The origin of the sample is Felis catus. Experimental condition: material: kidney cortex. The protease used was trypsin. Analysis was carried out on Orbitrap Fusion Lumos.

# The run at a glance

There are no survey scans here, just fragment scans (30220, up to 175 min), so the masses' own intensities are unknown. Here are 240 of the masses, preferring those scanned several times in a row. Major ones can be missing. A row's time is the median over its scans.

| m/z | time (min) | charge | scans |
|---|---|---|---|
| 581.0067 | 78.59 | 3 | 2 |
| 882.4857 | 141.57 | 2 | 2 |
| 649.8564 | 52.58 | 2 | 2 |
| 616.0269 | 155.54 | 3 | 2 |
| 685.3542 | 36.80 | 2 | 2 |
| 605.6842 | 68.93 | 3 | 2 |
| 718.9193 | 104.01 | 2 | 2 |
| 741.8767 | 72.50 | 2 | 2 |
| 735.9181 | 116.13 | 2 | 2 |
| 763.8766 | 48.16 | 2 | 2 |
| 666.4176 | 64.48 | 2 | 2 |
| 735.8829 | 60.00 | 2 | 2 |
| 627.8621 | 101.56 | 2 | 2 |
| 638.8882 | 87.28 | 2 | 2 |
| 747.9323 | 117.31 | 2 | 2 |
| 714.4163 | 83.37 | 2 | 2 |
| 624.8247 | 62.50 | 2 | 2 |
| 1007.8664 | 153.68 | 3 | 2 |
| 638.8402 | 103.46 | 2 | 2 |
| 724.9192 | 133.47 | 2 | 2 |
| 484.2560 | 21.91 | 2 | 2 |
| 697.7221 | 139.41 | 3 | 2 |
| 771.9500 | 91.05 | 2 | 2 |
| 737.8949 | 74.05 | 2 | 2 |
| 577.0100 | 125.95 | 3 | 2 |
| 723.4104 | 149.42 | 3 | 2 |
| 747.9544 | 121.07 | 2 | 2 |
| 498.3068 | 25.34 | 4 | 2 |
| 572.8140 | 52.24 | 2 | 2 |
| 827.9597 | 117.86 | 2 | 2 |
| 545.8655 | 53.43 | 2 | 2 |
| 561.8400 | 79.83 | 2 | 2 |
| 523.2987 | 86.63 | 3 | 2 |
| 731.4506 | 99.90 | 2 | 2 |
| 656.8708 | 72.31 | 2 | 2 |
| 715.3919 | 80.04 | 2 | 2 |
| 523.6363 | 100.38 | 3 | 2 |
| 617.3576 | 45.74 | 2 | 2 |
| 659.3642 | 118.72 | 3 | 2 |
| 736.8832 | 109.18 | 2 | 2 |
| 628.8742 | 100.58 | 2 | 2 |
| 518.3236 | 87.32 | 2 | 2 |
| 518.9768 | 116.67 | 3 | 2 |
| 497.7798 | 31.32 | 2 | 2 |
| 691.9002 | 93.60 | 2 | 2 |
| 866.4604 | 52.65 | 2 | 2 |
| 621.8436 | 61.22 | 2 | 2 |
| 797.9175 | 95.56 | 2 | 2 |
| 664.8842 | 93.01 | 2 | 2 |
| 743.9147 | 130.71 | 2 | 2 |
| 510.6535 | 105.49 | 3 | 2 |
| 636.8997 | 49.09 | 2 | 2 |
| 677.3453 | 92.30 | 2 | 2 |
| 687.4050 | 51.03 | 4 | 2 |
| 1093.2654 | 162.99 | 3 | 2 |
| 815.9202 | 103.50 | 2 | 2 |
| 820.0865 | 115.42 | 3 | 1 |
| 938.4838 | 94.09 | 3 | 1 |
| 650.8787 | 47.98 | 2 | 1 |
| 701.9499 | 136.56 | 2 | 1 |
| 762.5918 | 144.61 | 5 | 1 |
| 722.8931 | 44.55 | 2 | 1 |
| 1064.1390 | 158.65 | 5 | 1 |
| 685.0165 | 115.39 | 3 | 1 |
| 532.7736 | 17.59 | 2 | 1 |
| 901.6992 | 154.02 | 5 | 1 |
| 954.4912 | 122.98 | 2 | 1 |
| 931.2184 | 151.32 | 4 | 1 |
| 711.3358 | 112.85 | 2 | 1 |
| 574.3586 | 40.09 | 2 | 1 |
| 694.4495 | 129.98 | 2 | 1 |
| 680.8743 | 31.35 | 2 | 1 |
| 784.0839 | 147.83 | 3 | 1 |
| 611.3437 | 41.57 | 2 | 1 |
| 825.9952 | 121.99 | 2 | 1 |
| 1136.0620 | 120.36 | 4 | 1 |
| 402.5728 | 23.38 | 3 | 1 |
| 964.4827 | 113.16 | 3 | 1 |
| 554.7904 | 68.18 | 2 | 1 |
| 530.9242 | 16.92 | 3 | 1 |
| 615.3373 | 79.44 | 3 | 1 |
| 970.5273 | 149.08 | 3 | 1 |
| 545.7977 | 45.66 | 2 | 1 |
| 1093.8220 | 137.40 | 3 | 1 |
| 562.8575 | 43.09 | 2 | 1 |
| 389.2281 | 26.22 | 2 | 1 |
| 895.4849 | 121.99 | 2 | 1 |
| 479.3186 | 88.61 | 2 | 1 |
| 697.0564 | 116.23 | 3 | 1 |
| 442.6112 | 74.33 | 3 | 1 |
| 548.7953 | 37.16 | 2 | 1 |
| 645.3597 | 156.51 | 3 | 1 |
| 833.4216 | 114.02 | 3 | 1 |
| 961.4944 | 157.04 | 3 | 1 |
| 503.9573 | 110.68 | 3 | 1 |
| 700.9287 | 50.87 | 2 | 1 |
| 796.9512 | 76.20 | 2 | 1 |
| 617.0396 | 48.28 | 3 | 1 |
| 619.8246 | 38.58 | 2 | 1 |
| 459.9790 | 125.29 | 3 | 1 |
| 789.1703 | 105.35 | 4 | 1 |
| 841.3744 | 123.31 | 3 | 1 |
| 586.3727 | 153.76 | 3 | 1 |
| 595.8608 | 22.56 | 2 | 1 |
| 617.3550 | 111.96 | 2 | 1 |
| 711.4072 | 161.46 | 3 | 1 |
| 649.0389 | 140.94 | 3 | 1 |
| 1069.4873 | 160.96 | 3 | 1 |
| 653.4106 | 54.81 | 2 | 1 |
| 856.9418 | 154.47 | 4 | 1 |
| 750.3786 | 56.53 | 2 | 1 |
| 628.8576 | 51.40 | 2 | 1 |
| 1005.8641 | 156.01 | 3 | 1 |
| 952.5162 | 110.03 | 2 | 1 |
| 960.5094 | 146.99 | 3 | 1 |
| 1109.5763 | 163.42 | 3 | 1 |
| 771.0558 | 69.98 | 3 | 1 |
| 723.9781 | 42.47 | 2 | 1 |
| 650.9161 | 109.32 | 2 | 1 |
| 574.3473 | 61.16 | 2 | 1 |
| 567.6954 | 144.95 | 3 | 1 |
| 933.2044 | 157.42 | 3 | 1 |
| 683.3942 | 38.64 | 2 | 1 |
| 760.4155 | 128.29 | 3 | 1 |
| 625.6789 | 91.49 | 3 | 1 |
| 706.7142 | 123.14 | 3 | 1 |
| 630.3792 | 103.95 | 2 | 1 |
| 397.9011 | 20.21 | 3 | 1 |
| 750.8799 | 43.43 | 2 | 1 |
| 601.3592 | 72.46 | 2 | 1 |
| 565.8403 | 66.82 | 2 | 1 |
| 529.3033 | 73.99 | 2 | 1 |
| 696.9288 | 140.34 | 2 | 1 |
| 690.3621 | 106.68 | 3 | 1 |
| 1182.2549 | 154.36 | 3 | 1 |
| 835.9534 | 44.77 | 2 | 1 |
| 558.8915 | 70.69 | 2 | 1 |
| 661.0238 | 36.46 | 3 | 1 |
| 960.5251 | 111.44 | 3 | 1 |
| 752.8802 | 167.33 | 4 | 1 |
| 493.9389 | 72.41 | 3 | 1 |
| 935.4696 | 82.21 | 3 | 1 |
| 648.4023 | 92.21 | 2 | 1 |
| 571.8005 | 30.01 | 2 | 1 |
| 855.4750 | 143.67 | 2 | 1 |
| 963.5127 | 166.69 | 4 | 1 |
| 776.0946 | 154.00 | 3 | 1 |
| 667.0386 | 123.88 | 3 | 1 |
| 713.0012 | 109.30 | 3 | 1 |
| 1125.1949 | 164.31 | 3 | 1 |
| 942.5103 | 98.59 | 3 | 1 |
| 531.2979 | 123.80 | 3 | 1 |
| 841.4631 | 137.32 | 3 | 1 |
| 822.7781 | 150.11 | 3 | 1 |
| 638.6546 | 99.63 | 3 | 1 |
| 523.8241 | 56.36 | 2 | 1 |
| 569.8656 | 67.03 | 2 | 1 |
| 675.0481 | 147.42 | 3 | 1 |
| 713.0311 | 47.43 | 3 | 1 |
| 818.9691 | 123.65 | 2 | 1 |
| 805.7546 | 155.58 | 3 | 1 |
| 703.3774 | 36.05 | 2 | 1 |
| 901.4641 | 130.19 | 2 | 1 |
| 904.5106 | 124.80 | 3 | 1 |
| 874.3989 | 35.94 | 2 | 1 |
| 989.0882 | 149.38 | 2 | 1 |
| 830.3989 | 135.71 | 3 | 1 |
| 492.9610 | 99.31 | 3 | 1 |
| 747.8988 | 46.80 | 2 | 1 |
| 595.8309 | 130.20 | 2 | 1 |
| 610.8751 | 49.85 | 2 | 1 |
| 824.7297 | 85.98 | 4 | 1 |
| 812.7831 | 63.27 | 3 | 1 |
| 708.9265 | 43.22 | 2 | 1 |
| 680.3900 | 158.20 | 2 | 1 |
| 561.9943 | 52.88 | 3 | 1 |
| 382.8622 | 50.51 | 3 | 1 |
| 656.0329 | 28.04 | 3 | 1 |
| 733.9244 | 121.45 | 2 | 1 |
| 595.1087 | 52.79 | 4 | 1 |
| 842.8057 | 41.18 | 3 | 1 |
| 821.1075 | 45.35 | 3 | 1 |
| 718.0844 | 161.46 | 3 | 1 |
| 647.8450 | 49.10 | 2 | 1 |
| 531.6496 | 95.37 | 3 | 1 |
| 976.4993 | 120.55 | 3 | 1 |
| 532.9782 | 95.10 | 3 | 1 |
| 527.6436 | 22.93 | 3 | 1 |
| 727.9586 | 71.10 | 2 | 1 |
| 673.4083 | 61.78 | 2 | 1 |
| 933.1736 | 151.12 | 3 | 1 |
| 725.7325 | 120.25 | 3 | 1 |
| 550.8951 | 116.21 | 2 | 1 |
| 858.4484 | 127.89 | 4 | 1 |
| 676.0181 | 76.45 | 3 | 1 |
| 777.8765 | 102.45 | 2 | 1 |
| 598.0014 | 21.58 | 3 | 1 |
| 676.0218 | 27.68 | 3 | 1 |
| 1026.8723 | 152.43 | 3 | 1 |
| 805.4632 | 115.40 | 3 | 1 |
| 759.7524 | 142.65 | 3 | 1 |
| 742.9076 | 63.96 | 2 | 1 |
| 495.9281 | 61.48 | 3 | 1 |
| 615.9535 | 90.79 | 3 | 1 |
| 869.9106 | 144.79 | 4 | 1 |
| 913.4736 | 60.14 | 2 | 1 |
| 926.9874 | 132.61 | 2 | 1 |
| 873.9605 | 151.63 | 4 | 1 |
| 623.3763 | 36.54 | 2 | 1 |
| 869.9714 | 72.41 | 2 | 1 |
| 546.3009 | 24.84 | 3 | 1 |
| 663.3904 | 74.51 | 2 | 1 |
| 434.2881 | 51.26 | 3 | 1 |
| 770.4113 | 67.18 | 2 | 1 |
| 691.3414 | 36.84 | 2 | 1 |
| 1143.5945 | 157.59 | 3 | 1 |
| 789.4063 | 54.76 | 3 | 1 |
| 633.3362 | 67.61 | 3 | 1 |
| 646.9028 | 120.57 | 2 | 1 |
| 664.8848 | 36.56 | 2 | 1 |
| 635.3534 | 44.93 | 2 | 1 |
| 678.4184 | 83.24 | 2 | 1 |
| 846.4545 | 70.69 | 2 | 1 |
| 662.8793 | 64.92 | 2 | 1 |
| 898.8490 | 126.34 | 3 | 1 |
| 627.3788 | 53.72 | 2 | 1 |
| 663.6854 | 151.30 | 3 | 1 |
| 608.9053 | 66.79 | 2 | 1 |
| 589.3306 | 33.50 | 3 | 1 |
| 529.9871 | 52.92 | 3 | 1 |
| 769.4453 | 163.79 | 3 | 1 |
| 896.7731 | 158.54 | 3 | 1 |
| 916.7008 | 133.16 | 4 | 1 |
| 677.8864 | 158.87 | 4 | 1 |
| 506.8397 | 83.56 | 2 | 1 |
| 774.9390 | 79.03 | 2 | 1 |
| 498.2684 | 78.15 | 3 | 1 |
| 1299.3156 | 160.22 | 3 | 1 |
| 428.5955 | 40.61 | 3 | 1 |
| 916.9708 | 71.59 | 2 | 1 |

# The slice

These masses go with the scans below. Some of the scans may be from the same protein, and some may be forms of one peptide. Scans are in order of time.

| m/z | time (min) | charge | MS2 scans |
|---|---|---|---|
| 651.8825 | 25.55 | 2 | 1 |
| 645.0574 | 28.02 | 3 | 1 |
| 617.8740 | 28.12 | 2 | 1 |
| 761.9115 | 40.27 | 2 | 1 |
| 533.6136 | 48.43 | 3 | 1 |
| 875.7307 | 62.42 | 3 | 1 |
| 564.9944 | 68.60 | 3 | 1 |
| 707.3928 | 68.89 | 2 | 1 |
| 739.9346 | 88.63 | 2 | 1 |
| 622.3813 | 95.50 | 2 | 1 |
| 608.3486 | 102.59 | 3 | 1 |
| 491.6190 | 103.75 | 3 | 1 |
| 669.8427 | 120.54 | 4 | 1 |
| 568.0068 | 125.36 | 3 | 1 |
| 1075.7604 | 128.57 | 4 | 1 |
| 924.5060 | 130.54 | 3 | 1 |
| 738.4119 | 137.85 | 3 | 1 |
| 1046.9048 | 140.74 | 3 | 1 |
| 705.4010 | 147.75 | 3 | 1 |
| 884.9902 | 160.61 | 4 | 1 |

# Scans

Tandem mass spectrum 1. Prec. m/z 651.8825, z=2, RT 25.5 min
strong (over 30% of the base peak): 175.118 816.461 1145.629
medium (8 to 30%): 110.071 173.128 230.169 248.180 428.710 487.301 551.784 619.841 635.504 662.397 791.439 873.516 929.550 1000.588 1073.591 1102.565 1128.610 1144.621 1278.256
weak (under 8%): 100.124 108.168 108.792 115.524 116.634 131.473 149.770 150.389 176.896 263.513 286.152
What each peak is: y1 = 175.12, tag ion = 230.17, y2-NH3 = 286.15, b2 = 487.30, b5 = 816.46, b6 = 929.55, b7 = 1000.59
ID: (tmt)-KELSEIAQR
Probability correct: 50%
Competing matches: K(tmt)ELSEIAQR 25%; anything else 25%
The peaks do not settle the modification site.
Protein: Fructose-bisphosphate aldolase (ALDOB, A0ABI7WN22), if the peptide is right

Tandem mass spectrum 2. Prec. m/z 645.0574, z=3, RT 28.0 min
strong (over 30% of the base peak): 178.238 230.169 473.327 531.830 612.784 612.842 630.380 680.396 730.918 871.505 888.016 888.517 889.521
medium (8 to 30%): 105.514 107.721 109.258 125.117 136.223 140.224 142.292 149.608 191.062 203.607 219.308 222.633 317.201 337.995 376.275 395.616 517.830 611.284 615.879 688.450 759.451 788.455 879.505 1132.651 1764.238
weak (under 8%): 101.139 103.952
What each peak is: tag ion = 230.17, b1 = 317.20, y1 = 376.28, y2 = 473.33, b6^2+ = 531.83, b8^2+ = 615.88, b9^2+ = 680.40, b10^2+ = 730.92, y10^2+ = 759.45, y6 = 871.51
ID: (tmt)-SVSTTK(tmt)PAETPK(tmt)
Probability correct: 99%
Protein: Myosin light chain kinase, smooth muscle (MYLK, A0ABI7XTJ0)

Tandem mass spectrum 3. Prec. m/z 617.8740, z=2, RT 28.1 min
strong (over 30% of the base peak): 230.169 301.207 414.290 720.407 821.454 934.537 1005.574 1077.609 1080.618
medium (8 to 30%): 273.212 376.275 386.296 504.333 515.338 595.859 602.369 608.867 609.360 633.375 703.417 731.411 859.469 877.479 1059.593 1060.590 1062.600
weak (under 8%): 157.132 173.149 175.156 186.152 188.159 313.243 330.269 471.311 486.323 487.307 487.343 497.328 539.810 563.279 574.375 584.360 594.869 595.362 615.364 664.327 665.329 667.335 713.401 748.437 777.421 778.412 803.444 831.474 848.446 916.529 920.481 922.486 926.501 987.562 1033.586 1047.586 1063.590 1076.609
What each peak is: tag ion = 230.17, a1 = 273.21, b1 = 301.21, y1 = 376.28, a2 = 386.30, b2 = 414.29, y2-H2O = 486.32, y2-NH3 = 487.31, a3 = 487.34, b3-H2O = 497.33, y2 = 504.33, b3 = 515.34, a4 = 574.38, b4-H2O = 584.36, b4 = 602.37, precursor-H2O^2+ = 608.87, precursor-NH3^2+ = 609.36, y3-H2O = 615.36, y3 = 633.38, a5 = 703.42, b5-H2O = 713.40, y4 = 720.41, b5 = 731.41, y5-H2O = 803.44, y5 = 821.45, a6 = 831.47, b6 = 859.47, y6-H2O = 916.53, y6 = 934.54
ID: (tmt)-ALTSEQK(tmt)
Probability correct: 99%
Protein: Fructose-bisphosphate aldolase (ALDOB, A0ABI7WN22)

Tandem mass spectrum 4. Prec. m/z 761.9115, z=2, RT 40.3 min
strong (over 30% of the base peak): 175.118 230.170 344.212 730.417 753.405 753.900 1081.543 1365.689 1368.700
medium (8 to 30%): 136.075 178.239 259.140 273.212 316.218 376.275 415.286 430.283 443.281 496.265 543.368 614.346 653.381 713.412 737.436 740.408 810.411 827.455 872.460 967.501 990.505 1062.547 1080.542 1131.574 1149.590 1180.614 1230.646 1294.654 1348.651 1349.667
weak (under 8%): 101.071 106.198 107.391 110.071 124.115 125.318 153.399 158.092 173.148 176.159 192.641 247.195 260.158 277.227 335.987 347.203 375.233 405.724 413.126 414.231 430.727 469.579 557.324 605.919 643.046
What each peak is: Imm-Y = 136.08, y1-NH3 = 158.09, y1 = 175.12, tag ion = 230.17, y2-NH3 = 259.14, a1 = 316.22, b1 = 344.21, y3 = 375.23, a2 = 415.29, b2 = 443.28, b3 = 557.32, b4 = 614.35, b5 = 713.41, precursor-NH3^2+ = 753.41, y7 = 810.41, b6 = 827.46, y10 = 1080.54
ID: (tmt)-NVNGVNYASVTR
Probability correct: 99%
Protein: cathepsin X (CTSZ, A0ABI7WAH0)

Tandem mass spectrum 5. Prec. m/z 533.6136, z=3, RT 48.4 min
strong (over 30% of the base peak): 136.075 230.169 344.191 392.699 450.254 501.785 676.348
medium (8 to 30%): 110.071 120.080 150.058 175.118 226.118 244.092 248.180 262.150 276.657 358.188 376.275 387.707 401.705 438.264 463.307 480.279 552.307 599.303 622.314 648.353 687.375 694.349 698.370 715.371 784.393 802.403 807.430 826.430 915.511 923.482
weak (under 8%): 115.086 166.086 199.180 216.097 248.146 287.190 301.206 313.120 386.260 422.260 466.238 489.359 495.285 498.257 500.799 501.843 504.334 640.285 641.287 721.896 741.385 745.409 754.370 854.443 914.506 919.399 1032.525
What each peak is: Imm-H = 110.07, Imm-Y = 136.08, y1 = 175.12, tag ion = 230.17, b1 = 287.19, a2 = 422.26, b2 = 450.25, y3 = 498.26, y4 = 599.30, a4 = 648.35, b4 = 676.35, y5 = 698.37, y6 = 826.43, y7 = 923.48
ID: (tmt)-GYPEPQVTWHR
Probability correct: 99%
Protein: Myosin light chain kinase, smooth muscle (MYLK, A0ABI7XTJ0)

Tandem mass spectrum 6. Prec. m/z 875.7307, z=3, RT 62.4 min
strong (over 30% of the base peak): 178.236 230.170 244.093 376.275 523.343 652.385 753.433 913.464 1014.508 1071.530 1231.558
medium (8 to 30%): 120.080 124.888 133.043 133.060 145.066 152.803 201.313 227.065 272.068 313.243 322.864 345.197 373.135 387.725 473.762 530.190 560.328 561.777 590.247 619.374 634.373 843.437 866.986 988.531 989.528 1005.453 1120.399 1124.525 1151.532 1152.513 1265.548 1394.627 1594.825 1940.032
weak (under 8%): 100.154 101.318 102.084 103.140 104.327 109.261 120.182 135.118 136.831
What each peak is: Imm-F = 120.08, Imm-C(cam) = 133.04, b2-NH3 = 227.07, tag ion = 230.17, b2 = 244.09, b3 = 373.14, y1 = 376.28, y2 = 523.34, internal-K(tmt)FN = 619.37, y3-H2O = 634.37, y3 = 652.39, y4 = 753.43, y5 = 913.46, b6 = 1005.45, y6 = 1014.51, y7 = 1071.53, a7 = 1124.53, b7 = 1152.51, y8 = 1231.56, b9 = 1394.63
ID: DQEC(cam)DK(tmt)FNQC(cam)GTC(cam)TEFK(tmt)
Probability correct: 99%
Protein: cathepsin X (CTSZ, A0ABI7WAH0)

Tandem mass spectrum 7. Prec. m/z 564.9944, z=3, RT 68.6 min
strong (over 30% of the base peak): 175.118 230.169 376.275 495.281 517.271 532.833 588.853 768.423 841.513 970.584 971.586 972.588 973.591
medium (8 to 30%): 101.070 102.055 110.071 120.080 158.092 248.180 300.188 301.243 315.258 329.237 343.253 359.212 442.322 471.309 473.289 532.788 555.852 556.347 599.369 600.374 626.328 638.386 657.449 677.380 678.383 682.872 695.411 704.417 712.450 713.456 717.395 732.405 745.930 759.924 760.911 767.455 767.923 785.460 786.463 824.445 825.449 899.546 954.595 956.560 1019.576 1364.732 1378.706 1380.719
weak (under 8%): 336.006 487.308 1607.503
What each peak is: Imm-E = 102.06, Imm-F = 120.08, y1-NH3 = 158.09, y1 = 175.12, tag ion = 230.17, a1 = 301.24, b1 = 329.24, b2 = 442.32, y6^2+ = 495.28, y4 = 517.27, b6^2+ = 588.85, y8^2+ = 626.33, b7^2+ = 638.39, y9^2+ = 682.87, b8^2+ = 695.41, b4 = 704.42, b9^2+ = 759.92, y9 = 1364.73
ID: (tmt)-VLFDK(tmt)DVNER
Probability correct: 99%
Protein: Signal transducer and activator of transcription (STAT1, A0ABI7ZKF4)

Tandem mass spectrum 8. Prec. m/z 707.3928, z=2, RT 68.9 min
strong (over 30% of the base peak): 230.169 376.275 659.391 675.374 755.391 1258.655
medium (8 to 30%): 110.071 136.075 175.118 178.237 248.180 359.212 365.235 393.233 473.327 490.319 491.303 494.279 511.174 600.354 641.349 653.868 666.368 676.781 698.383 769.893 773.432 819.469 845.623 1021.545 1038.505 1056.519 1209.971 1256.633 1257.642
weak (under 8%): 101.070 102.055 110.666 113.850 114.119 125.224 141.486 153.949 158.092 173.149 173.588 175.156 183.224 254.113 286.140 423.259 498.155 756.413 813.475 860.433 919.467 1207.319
What each peak is: Imm-Y = 136.08, tag ion = 230.17, a1 = 365.24, y1 = 376.28, b1 = 393.23, y2 = 491.30, b2 = 494.28, b3 = 641.35, y4 = 659.39, precursor-H2O^2+ = 698.38, b4 = 755.39, y5-NH3 = 756.41, y5 = 773.43, y7 = 1021.55, b7 = 1038.51
ID: (tmt)-YTFNPADK(tmt)
Probability correct: 99%
Protein: Pepsin A (LOC101080826, A0ABI7YDI5)

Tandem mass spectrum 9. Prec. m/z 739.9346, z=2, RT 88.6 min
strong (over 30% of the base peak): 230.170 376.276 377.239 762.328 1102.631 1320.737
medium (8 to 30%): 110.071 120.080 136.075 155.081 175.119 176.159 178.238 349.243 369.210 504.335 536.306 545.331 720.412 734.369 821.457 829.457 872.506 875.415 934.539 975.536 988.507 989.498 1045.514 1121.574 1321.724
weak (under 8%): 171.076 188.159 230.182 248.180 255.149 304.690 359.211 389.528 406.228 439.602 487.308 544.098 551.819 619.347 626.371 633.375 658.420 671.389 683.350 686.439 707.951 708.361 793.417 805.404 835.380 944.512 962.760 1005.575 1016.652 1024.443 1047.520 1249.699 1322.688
Relative to scan 3, the neutral mass is about 244.12 Da heavier. Recurring here: that scan's y1, y2, y3, y4, y5 and y6. Shifted by that mass: that scan's b1 to 545.33 (b3 here), b5 to 975.54 (b7 here).
What each peak is: Imm-F = 120.08, tag ion = 230.17, a1 = 349.24, y1 = 376.28, b1 = 377.24, y2-NH3 = 487.31, y2 = 504.34, b3 = 545.33, y8^2+ = 551.82, y3 = 633.38, y4 = 720.41, y5 = 821.46, y6 = 934.54, b7 = 975.54, y7 = 1005.58, y8 = 1102.63
ID: (tmt)-FPALTSEQK(tmt)
Probability correct: 99%
Protein: Fructose-bisphosphate aldolase (ALDOB, A0ABI7WN22)

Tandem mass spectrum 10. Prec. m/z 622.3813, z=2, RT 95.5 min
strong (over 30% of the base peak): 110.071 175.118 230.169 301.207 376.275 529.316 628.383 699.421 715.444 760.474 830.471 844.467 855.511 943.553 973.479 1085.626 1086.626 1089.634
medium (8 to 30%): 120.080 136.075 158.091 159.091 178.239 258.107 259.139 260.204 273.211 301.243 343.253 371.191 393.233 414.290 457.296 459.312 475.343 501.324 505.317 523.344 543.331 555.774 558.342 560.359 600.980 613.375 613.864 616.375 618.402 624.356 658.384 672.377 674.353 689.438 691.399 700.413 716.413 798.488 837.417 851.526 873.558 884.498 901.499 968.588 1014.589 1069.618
What each peak is: y1-NH3 = 158.09, y1 = 175.12, tag ion = 230.17, y2-NH3 = 259.14, a1 = 273.21, b1 = 301.21, b2 = 414.29, a3 = 501.32, b3 = 529.32, precursor-H2O^2+ = 613.38, precursor-NH3^2+ = 613.86, y6 = 616.38, b4 = 628.38, b5 = 699.42, y7 = 715.44, b6 = 798.49, y8 = 830.47, b7 = 855.51, y9 = 943.55, b8 = 968.59
ID: (tmt)-ALDVAVGITR
Probability correct: 99%
Protein: Receptor expression-enhancing protein 6 (A0ABI8A508)

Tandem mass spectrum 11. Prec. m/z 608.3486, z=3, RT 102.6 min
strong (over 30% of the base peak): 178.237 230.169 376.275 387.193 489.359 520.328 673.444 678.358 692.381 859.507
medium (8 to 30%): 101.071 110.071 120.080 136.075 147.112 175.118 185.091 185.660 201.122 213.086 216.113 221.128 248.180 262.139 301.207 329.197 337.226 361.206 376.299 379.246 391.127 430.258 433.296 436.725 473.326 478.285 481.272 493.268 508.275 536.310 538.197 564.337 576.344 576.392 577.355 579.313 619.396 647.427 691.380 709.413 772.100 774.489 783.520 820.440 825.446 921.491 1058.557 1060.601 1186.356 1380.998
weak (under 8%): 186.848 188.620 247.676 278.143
What each peak is: Imm-Q = 101.07, Imm-F = 120.08, tag ion = 230.17, y4^2+ = 337.23, y1 = 376.28, b2 = 478.29, y2 = 489.36, y3 = 576.39, b3 = 577.36, y4 = 673.44, b4 = 692.38, y5 = 774.49, b5 = 820.44, b6 = 921.49
ID: (tmt)-FTVDQTQTPSLK(tmt)
Probability correct: 99%
Protein: TOG domain-containing protein (CLASP2, A0ABI7WBB5)

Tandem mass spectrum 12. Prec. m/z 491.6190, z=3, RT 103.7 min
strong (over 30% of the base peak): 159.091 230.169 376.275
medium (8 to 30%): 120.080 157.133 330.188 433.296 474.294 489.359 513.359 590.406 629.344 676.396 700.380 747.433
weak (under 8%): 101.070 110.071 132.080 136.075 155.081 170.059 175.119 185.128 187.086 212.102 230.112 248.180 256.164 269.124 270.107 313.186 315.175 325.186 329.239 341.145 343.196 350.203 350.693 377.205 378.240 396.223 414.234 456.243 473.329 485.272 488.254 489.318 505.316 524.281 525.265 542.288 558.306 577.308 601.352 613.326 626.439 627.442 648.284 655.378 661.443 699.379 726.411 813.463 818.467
What each peak is: Imm-Q = 101.07, a2 = 157.13, Imm-W = 159.09, b2 = 185.13, internal-ASA-H2O = 212.10, internal-ASA = 230.11, tag ion = 230.17, internal-ALA = 256.16, b3 = 313.19, y4-NH3^2+ = 330.19, internal-ASAL = 343.20, y1 = 376.28, y2 = 433.30, b6-H2O = 524.28, b6-NH3 = 525.27, b6 = 542.29, b7 = 655.38, y4 = 676.40, b8 = 726.41, y5 = 747.43, y6 = 818.47
ID: ALQASALAAWGGK(tmt)
Probability correct: 99%
Protein: Fructose-bisphosphate aldolase (ALDOB, A0ABI7WN22)

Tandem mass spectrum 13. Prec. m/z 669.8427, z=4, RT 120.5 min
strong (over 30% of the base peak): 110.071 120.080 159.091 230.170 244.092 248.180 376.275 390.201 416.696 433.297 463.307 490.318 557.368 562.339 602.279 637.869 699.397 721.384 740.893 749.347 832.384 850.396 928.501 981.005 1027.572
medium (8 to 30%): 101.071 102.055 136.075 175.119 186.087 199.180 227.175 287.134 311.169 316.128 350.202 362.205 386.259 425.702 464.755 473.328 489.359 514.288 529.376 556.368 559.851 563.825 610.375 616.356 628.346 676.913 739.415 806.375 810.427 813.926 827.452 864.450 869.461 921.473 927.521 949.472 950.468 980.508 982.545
What each peak is: Imm-Q = 101.07, Imm-E = 102.06, Imm-H = 110.07, Imm-F = 120.08, Imm-W = 159.09, internal-GQ = 186.09, tag ion = 230.17, internal-TGQ = 287.13, internal-WE = 316.13, y4^2+ = 350.20, a1 = 362.21, y1 = 376.28, b1 = 390.20, y2 = 433.30, y6^2+ = 464.76, y7^2+ = 514.29, y3 = 562.34, y8^2+ = 563.83, b3 = 602.28, y9^2+ = 628.35, y4 = 699.40, y10^2+ = 721.38, b4 = 749.35, y5-NH3 = 810.43, y12^2+ = 813.93, y5 = 827.45, b5-H2O = 832.38, b5 = 850.40, y13^2+ = 864.45, a6 = 921.47, y6 = 928.50, b6 = 949.47, y7 = 1027.57
ID: (tmt)-C(cam)PDFTVTGQWEVVTQHEGK(tmt)
Probability correct: 99%
Protein: Dimethylaniline monooxygenase [N-oxide-forming] (FMO1, A0ABI7WAA9)

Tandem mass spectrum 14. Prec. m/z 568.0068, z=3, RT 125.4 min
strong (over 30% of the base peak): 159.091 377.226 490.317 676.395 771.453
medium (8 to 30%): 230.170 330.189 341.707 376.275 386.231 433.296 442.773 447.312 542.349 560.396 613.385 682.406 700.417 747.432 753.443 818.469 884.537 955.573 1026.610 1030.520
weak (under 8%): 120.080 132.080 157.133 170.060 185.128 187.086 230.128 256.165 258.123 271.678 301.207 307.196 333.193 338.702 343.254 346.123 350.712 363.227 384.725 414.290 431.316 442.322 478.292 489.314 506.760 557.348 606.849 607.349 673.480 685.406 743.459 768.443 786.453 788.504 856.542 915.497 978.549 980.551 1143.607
Compared with scan 12, this peptide measures about 229.16 Da heavier. Shared peaks include that scan's y1, y2, y4, y5 and y6. Moved by the same mass: scan 12's b2 to 414.29, b3 to 542.35, b6 to 771.45, b7 to 884.54, b8 to 955.57.
What each peak is: internal-AL-CO = 157.13, Imm-W = 159.09, internal-AL = 185.13, internal-AW-CO = 230.13, tag ion = 230.17, internal-ALA = 256.17, internal-AW = 258.12, b1 = 301.21, y4-NH3^2+ = 330.19, y4^2+ = 338.70, y1 = 376.28, b2 = 414.29, y2 = 433.30, y3 = 490.32, b3 = 542.35, b4 = 613.39, y4 = 676.40, b5-H2O = 682.41, b5 = 700.42, a6 = 743.46, y5 = 747.43, b6-H2O = 753.44, b6 = 771.45, y6 = 818.47, a7 = 856.54, b7 = 884.54, b8 = 955.57, b9 = 1026.61
ID: (tmt)-ALQASALAAWGGK(tmt)
Probability correct: 99%
Protein: Fructose-bisphosphate aldolase (ALDOB, A0ABI7WN22)

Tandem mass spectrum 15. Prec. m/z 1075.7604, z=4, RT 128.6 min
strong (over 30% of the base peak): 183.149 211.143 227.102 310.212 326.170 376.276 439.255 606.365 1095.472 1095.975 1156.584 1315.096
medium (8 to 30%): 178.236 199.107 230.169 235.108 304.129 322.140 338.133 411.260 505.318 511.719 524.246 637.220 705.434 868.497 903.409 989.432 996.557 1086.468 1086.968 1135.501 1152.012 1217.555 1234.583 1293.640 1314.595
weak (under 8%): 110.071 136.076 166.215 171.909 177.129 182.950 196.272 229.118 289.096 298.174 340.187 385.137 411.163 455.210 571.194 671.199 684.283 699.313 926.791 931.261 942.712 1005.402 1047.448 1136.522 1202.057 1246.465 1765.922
What each peak is: Imm-H = 110.07, Imm-Y = 136.08, internal-PI-CO = 183.15, internal-EP-CO = 199.11, internal-PI = 211.14, internal-EP = 227.10, internal-VE = 229.12, tag ion = 230.17, b2 = 235.11, internal-C(cam)Q = 289.10, b3-H2O = 304.13, internal-LVP = 310.21, b3 = 322.14, internal-VEP = 326.17, y1 = 376.28, internal-PDGD = 385.14, internal-PIVE = 439.26, internal-VEPE = 455.21, y2 = 505.32, y3 = 606.37, internal-PDGDHD = 637.22, y4 = 705.43, y5 = 868.50, y12^2+ = 903.41, y14^2+ = 989.43, y6 = 996.56, b9-NH3 = 1005.40, y16-H2O^2+ = 1086.47, y16-NH3^2+ = 1086.97, y16^2+ = 1095.47, y16^2+ iso1 = 1095.98, y17^2+ = 1152.01, y7 = 1156.58, b11-NH3 = 1217.56, b11 = 1234.58, y8 = 1293.64, y20^2+ = 1314.60, y20^2+ iso1 = 1315.10
ID: YASIC(cam)QQNGLVPIVEPEVLPDGDHDMEHC(cam)QYVTEK(tmt)
Probability correct: 99%
Protein: Fructose-bisphosphate aldolase (ALDOB, A0ABI7WN22)

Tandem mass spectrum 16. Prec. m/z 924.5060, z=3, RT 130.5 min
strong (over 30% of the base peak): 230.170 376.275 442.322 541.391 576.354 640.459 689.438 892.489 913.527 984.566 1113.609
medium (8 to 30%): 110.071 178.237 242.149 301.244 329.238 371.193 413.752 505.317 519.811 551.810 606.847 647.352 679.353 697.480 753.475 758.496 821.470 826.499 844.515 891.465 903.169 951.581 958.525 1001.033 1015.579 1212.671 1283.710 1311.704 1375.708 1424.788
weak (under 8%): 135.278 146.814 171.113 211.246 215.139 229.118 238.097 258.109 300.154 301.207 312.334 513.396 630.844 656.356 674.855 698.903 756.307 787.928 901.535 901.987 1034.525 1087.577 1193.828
What each peak is: Imm-H = 110.07, internal-AV = 171.11, internal-DI = 229.12, tag ion = 230.17, internal-DIA = 300.15, a1 = 301.24, b1 = 329.24, internal-AVEA = 371.19, y1 = 376.28, y5^2+ = 413.75, b2 = 442.32, y2 = 505.32, a3 = 513.40, b3 = 541.39, y3 = 576.35, y9^2+ = 606.85, b4 = 640.46, y4 = 689.44, b5 = 697.48, y11^2+ = 698.90, y5 = 826.50, b6 = 844.52, b7 = 901.54, precursor-CH4SO^3+ = 903.17, y6 = 913.53, b8-CH4SO = 951.58, y7 = 984.57, b8 = 1015.58, y8 = 1113.61, y9 = 1212.67, y10 = 1283.71, b12-CH4SO = 1311.70, b12 = 1375.71, b13-CH4SO = 1424.79
ID: (tmt)-VLVVGM(ox)GNSGTDIAVEASHLAEK(tmt)
Probability correct: 99%
Protein: Dimethylaniline monooxygenase [N-oxide-forming] (FMO1, A0ABI7WAA9)

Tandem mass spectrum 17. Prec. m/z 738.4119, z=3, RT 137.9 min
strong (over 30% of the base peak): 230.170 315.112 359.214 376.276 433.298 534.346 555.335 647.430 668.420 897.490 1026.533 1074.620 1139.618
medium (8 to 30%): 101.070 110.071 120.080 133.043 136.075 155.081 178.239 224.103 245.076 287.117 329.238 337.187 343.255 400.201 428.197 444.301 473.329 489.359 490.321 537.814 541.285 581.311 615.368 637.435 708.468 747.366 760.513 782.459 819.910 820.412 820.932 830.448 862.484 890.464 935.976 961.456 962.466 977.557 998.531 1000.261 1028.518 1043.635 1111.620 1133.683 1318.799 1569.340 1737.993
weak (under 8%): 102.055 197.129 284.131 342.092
What each peak is: Imm-E = 102.06, Imm-C(cam) = 133.04, internal-PG = 155.08, internal-PV = 197.13, tag ion = 230.17, internal-DE = 245.08, internal-PGC(cam) = 315.11, b1 = 359.21, y1 = 376.28, internal-LPGC(cam) = 428.20, y2 = 433.30, y3 = 534.35, y8^2+ = 537.81, internal-PGC(cam)II = 541.29, b3 = 555.34, y4 = 647.43, b4 = 668.42, y5 = 760.51, b5 = 782.46, b6 = 897.49, a7 = 998.53, b7 = 1026.53, y8 = 1074.62, a8 = 1111.62, b8 = 1139.62
ID: (tmt)-EPVLNDELPGC(cam)IITGK(tmt)
Probability correct: 99%
Protein: Dimethylaniline monooxygenase [N-oxide-forming] (FMO1, A0ABI7WAA9)

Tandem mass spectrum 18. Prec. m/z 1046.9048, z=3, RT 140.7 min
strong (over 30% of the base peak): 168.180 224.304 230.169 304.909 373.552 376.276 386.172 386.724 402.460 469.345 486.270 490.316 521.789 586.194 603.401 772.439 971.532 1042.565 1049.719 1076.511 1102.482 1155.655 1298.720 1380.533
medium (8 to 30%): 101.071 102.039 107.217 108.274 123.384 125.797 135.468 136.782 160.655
What each peak is: Imm-Q = 101.07, tag ion = 230.17, y1 = 376.28, y2 = 490.32, y3 = 603.40, b6 = 772.44, b8 = 971.53, b9 = 1042.57, b10 = 1155.66, y10 = 1298.72
ID: (tmt)-TAGALEAQALVEQESLPGDQAQVLNK(tmt)
Probability correct: 90%
Protein: GOLD domain-containing protein (TMED8, A0ABI7ZSH6)

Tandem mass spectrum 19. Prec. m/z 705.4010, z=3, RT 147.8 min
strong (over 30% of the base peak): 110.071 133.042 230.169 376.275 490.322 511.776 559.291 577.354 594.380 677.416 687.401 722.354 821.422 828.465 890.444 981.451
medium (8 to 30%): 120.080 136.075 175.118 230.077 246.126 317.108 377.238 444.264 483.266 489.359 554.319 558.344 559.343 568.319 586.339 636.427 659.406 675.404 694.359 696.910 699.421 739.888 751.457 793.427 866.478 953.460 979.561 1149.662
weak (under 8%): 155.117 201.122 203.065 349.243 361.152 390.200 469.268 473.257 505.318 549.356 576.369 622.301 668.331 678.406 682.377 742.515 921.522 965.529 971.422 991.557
What each peak is: Imm-H = 110.07, Imm-F = 120.08, tag ion = 230.17, y1 = 376.28, b2 = 473.26, b6^2+ = 483.27, y2 = 489.36, b7^2+ = 511.78, a3 = 558.34, b8^2+ = 568.32, b3 = 586.34, y3 = 636.43, b10^2+ = 682.38, b4 = 699.42, b11^2+ = 739.89, y4 = 751.46, b5 = 828.47, y5 = 866.48, b6 = 965.53, y6 = 979.56, y8 = 1149.66
ID: (tmt)-ENLIEHGLLDDFLK(tmt)
Probability correct: 99%
Protein: Pepsin A (LOC101080826, A0ABI7YDI5)

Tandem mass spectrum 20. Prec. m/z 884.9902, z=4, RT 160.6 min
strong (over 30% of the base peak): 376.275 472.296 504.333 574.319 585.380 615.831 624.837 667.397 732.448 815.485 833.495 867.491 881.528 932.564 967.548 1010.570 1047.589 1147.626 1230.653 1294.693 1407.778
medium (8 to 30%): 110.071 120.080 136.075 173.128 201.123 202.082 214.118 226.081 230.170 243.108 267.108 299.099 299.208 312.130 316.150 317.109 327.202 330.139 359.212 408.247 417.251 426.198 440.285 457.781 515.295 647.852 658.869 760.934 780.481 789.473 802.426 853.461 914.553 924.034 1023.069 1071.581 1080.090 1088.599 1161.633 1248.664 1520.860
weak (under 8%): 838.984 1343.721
What each peak is: Imm-H = 110.07, Imm-F = 120.08, Imm-Y = 136.08, internal-TV-CO = 173.13, internal-TV = 201.12, internal-NS = 202.08, internal-GGV = 214.12, tag ion = 230.17, internal-NQ = 243.11, internal-HE = 267.11, internal-DNS-H2O = 299.10, internal-NQS-H2O = 312.13, internal-TVD = 316.15, internal-DNS = 317.11, internal-IGGV = 327.20, internal-NQS = 330.14, b1 = 359.21, y1 = 376.28, b2 = 472.30, y2 = 504.33, y7^2+ = 574.32, b3 = 585.38, y8^2+ = 647.85, y3 = 667.40, b4 = 732.45, y10^2+ = 760.93, y4 = 780.48, b5-H2O = 815.49, b5 = 833.50, y12^2+ = 838.98, y13^2+ = 867.49, y5 = 881.53, b6-H2O = 914.55, y14^2+ = 924.03, b6 = 932.56, y15^2+ = 967.55, y6 = 1010.57, y16-NH3^2+ = 1023.07, b7 = 1047.59, y17-NH3^2+ = 1080.09, y17^2+ = 1088.60, y7 = 1147.63, b8 = 1161.63, b9-H2O = 1230.65, b9 = 1248.66, y8 = 1294.69, y9 = 1407.78, y10 = 1520.86
ID: (tmt)-EILFTVDNSINQSIGGVILFHETLYQK(tmt)
Probability correct: 99%
Protein: Fructose-bisphosphate aldolase (ALDOB, A0ABI7WN22)

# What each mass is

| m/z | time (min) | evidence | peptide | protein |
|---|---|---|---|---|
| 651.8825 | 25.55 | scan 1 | (tmt)-KELSEIAQR (uncertain) | ALDOB, if the peptide is right |
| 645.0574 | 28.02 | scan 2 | (tmt)-SVSTTK(tmt)PAETPK(tmt) | MYLK |
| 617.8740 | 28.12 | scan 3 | (tmt)-ALTSEQK(tmt) | ALDOB |
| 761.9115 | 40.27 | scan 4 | (tmt)-NVNGVNYASVTR | CTSZ |
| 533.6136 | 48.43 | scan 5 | (tmt)-GYPEPQVTWHR | MYLK |
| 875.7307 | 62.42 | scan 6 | DQEC(cam)DK(tmt)FNQC(cam)GTC(cam)TEFK(tmt) | CTSZ |
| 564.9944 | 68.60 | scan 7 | (tmt)-VLFDK(tmt)DVNER | STAT1 |
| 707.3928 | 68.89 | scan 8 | (tmt)-YTFNPADK(tmt) | Pepsin A (A0ABI7YDI5) |
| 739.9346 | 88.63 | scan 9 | (tmt)-FPALTSEQK(tmt) | ALDOB |
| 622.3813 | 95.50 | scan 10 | (tmt)-ALDVAVGITR | Receptor expression-enhancing protein 6 (A0ABI8A508) |
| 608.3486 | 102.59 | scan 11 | (tmt)-FTVDQTQTPSLK(tmt) | CLASP2 |
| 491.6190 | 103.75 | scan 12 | ALQASALAAWGGK(tmt) | ALDOB |
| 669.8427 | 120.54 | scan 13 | (tmt)-C(cam)PDFTVTGQWEVVTQHEGK(tmt) | FMO1 |
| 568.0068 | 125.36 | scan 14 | (tmt)-ALQASALAAWGGK(tmt) | ALDOB |
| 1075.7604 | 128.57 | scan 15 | YASIC(cam)QQNGLVPIVEPEVLPDGDHDMEHC(cam)QYVTEK(tmt) | ALDOB |
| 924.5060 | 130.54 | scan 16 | (tmt)-VLVVGM(ox)GNSGTDIAVEASHLAEK(tmt) | FMO1 |
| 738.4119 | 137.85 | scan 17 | (tmt)-EPVLNDELPGC(cam)IITGK(tmt) | FMO1 |
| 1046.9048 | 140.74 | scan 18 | (tmt)-TAGALEAQALVEQESLPGDQAQVLNK(tmt) | TMED8 |
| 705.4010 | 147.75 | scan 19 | (tmt)-ENLIEHGLLDDFLK(tmt) | Pepsin A (A0ABI7YDI5) |
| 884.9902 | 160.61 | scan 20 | (tmt)-EILFTVDNSINQSIGGVILFHETLYQK(tmt) | ALDOB |

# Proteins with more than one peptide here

- Scans 2 and 5: 2 peptides of Myosin light chain kinase, smooth muscle (MYLK, A0ABI7XTJ0). These scans cover residues 69-79 and 1096-1107 of its 2047 residues.
- Scans 3, 9, 12, 14, 15 and 20: 5 peptides of Fructose-bisphosphate aldolase (ALDOB, A0ABI7WN22). These scans cover residues 33-41, 89-115, 202-236 and 333-345 of its 392 residues. Scan 1 may belong here too.
- Scans 4 and 6: 2 peptides of cathepsin X (CTSZ, A0ABI7WAH0). These scans cover residues 125-136 and 216-232 of its 358 residues.
- Scans 8 and 19: 2 peptides of Pepsin A (LOC101080826, A0ABI7YDI5). These scans cover residues 30-43 and 45-52 of its 394 residues.
- Scans 13, 16 and 17: 3 peptides of Dimethylaniline monooxygenase [N-oxide-forming] (FMO1, A0ABI7WAA9). These scans cover residues 116-134, 187-209 and 281-296 of its 532 residues.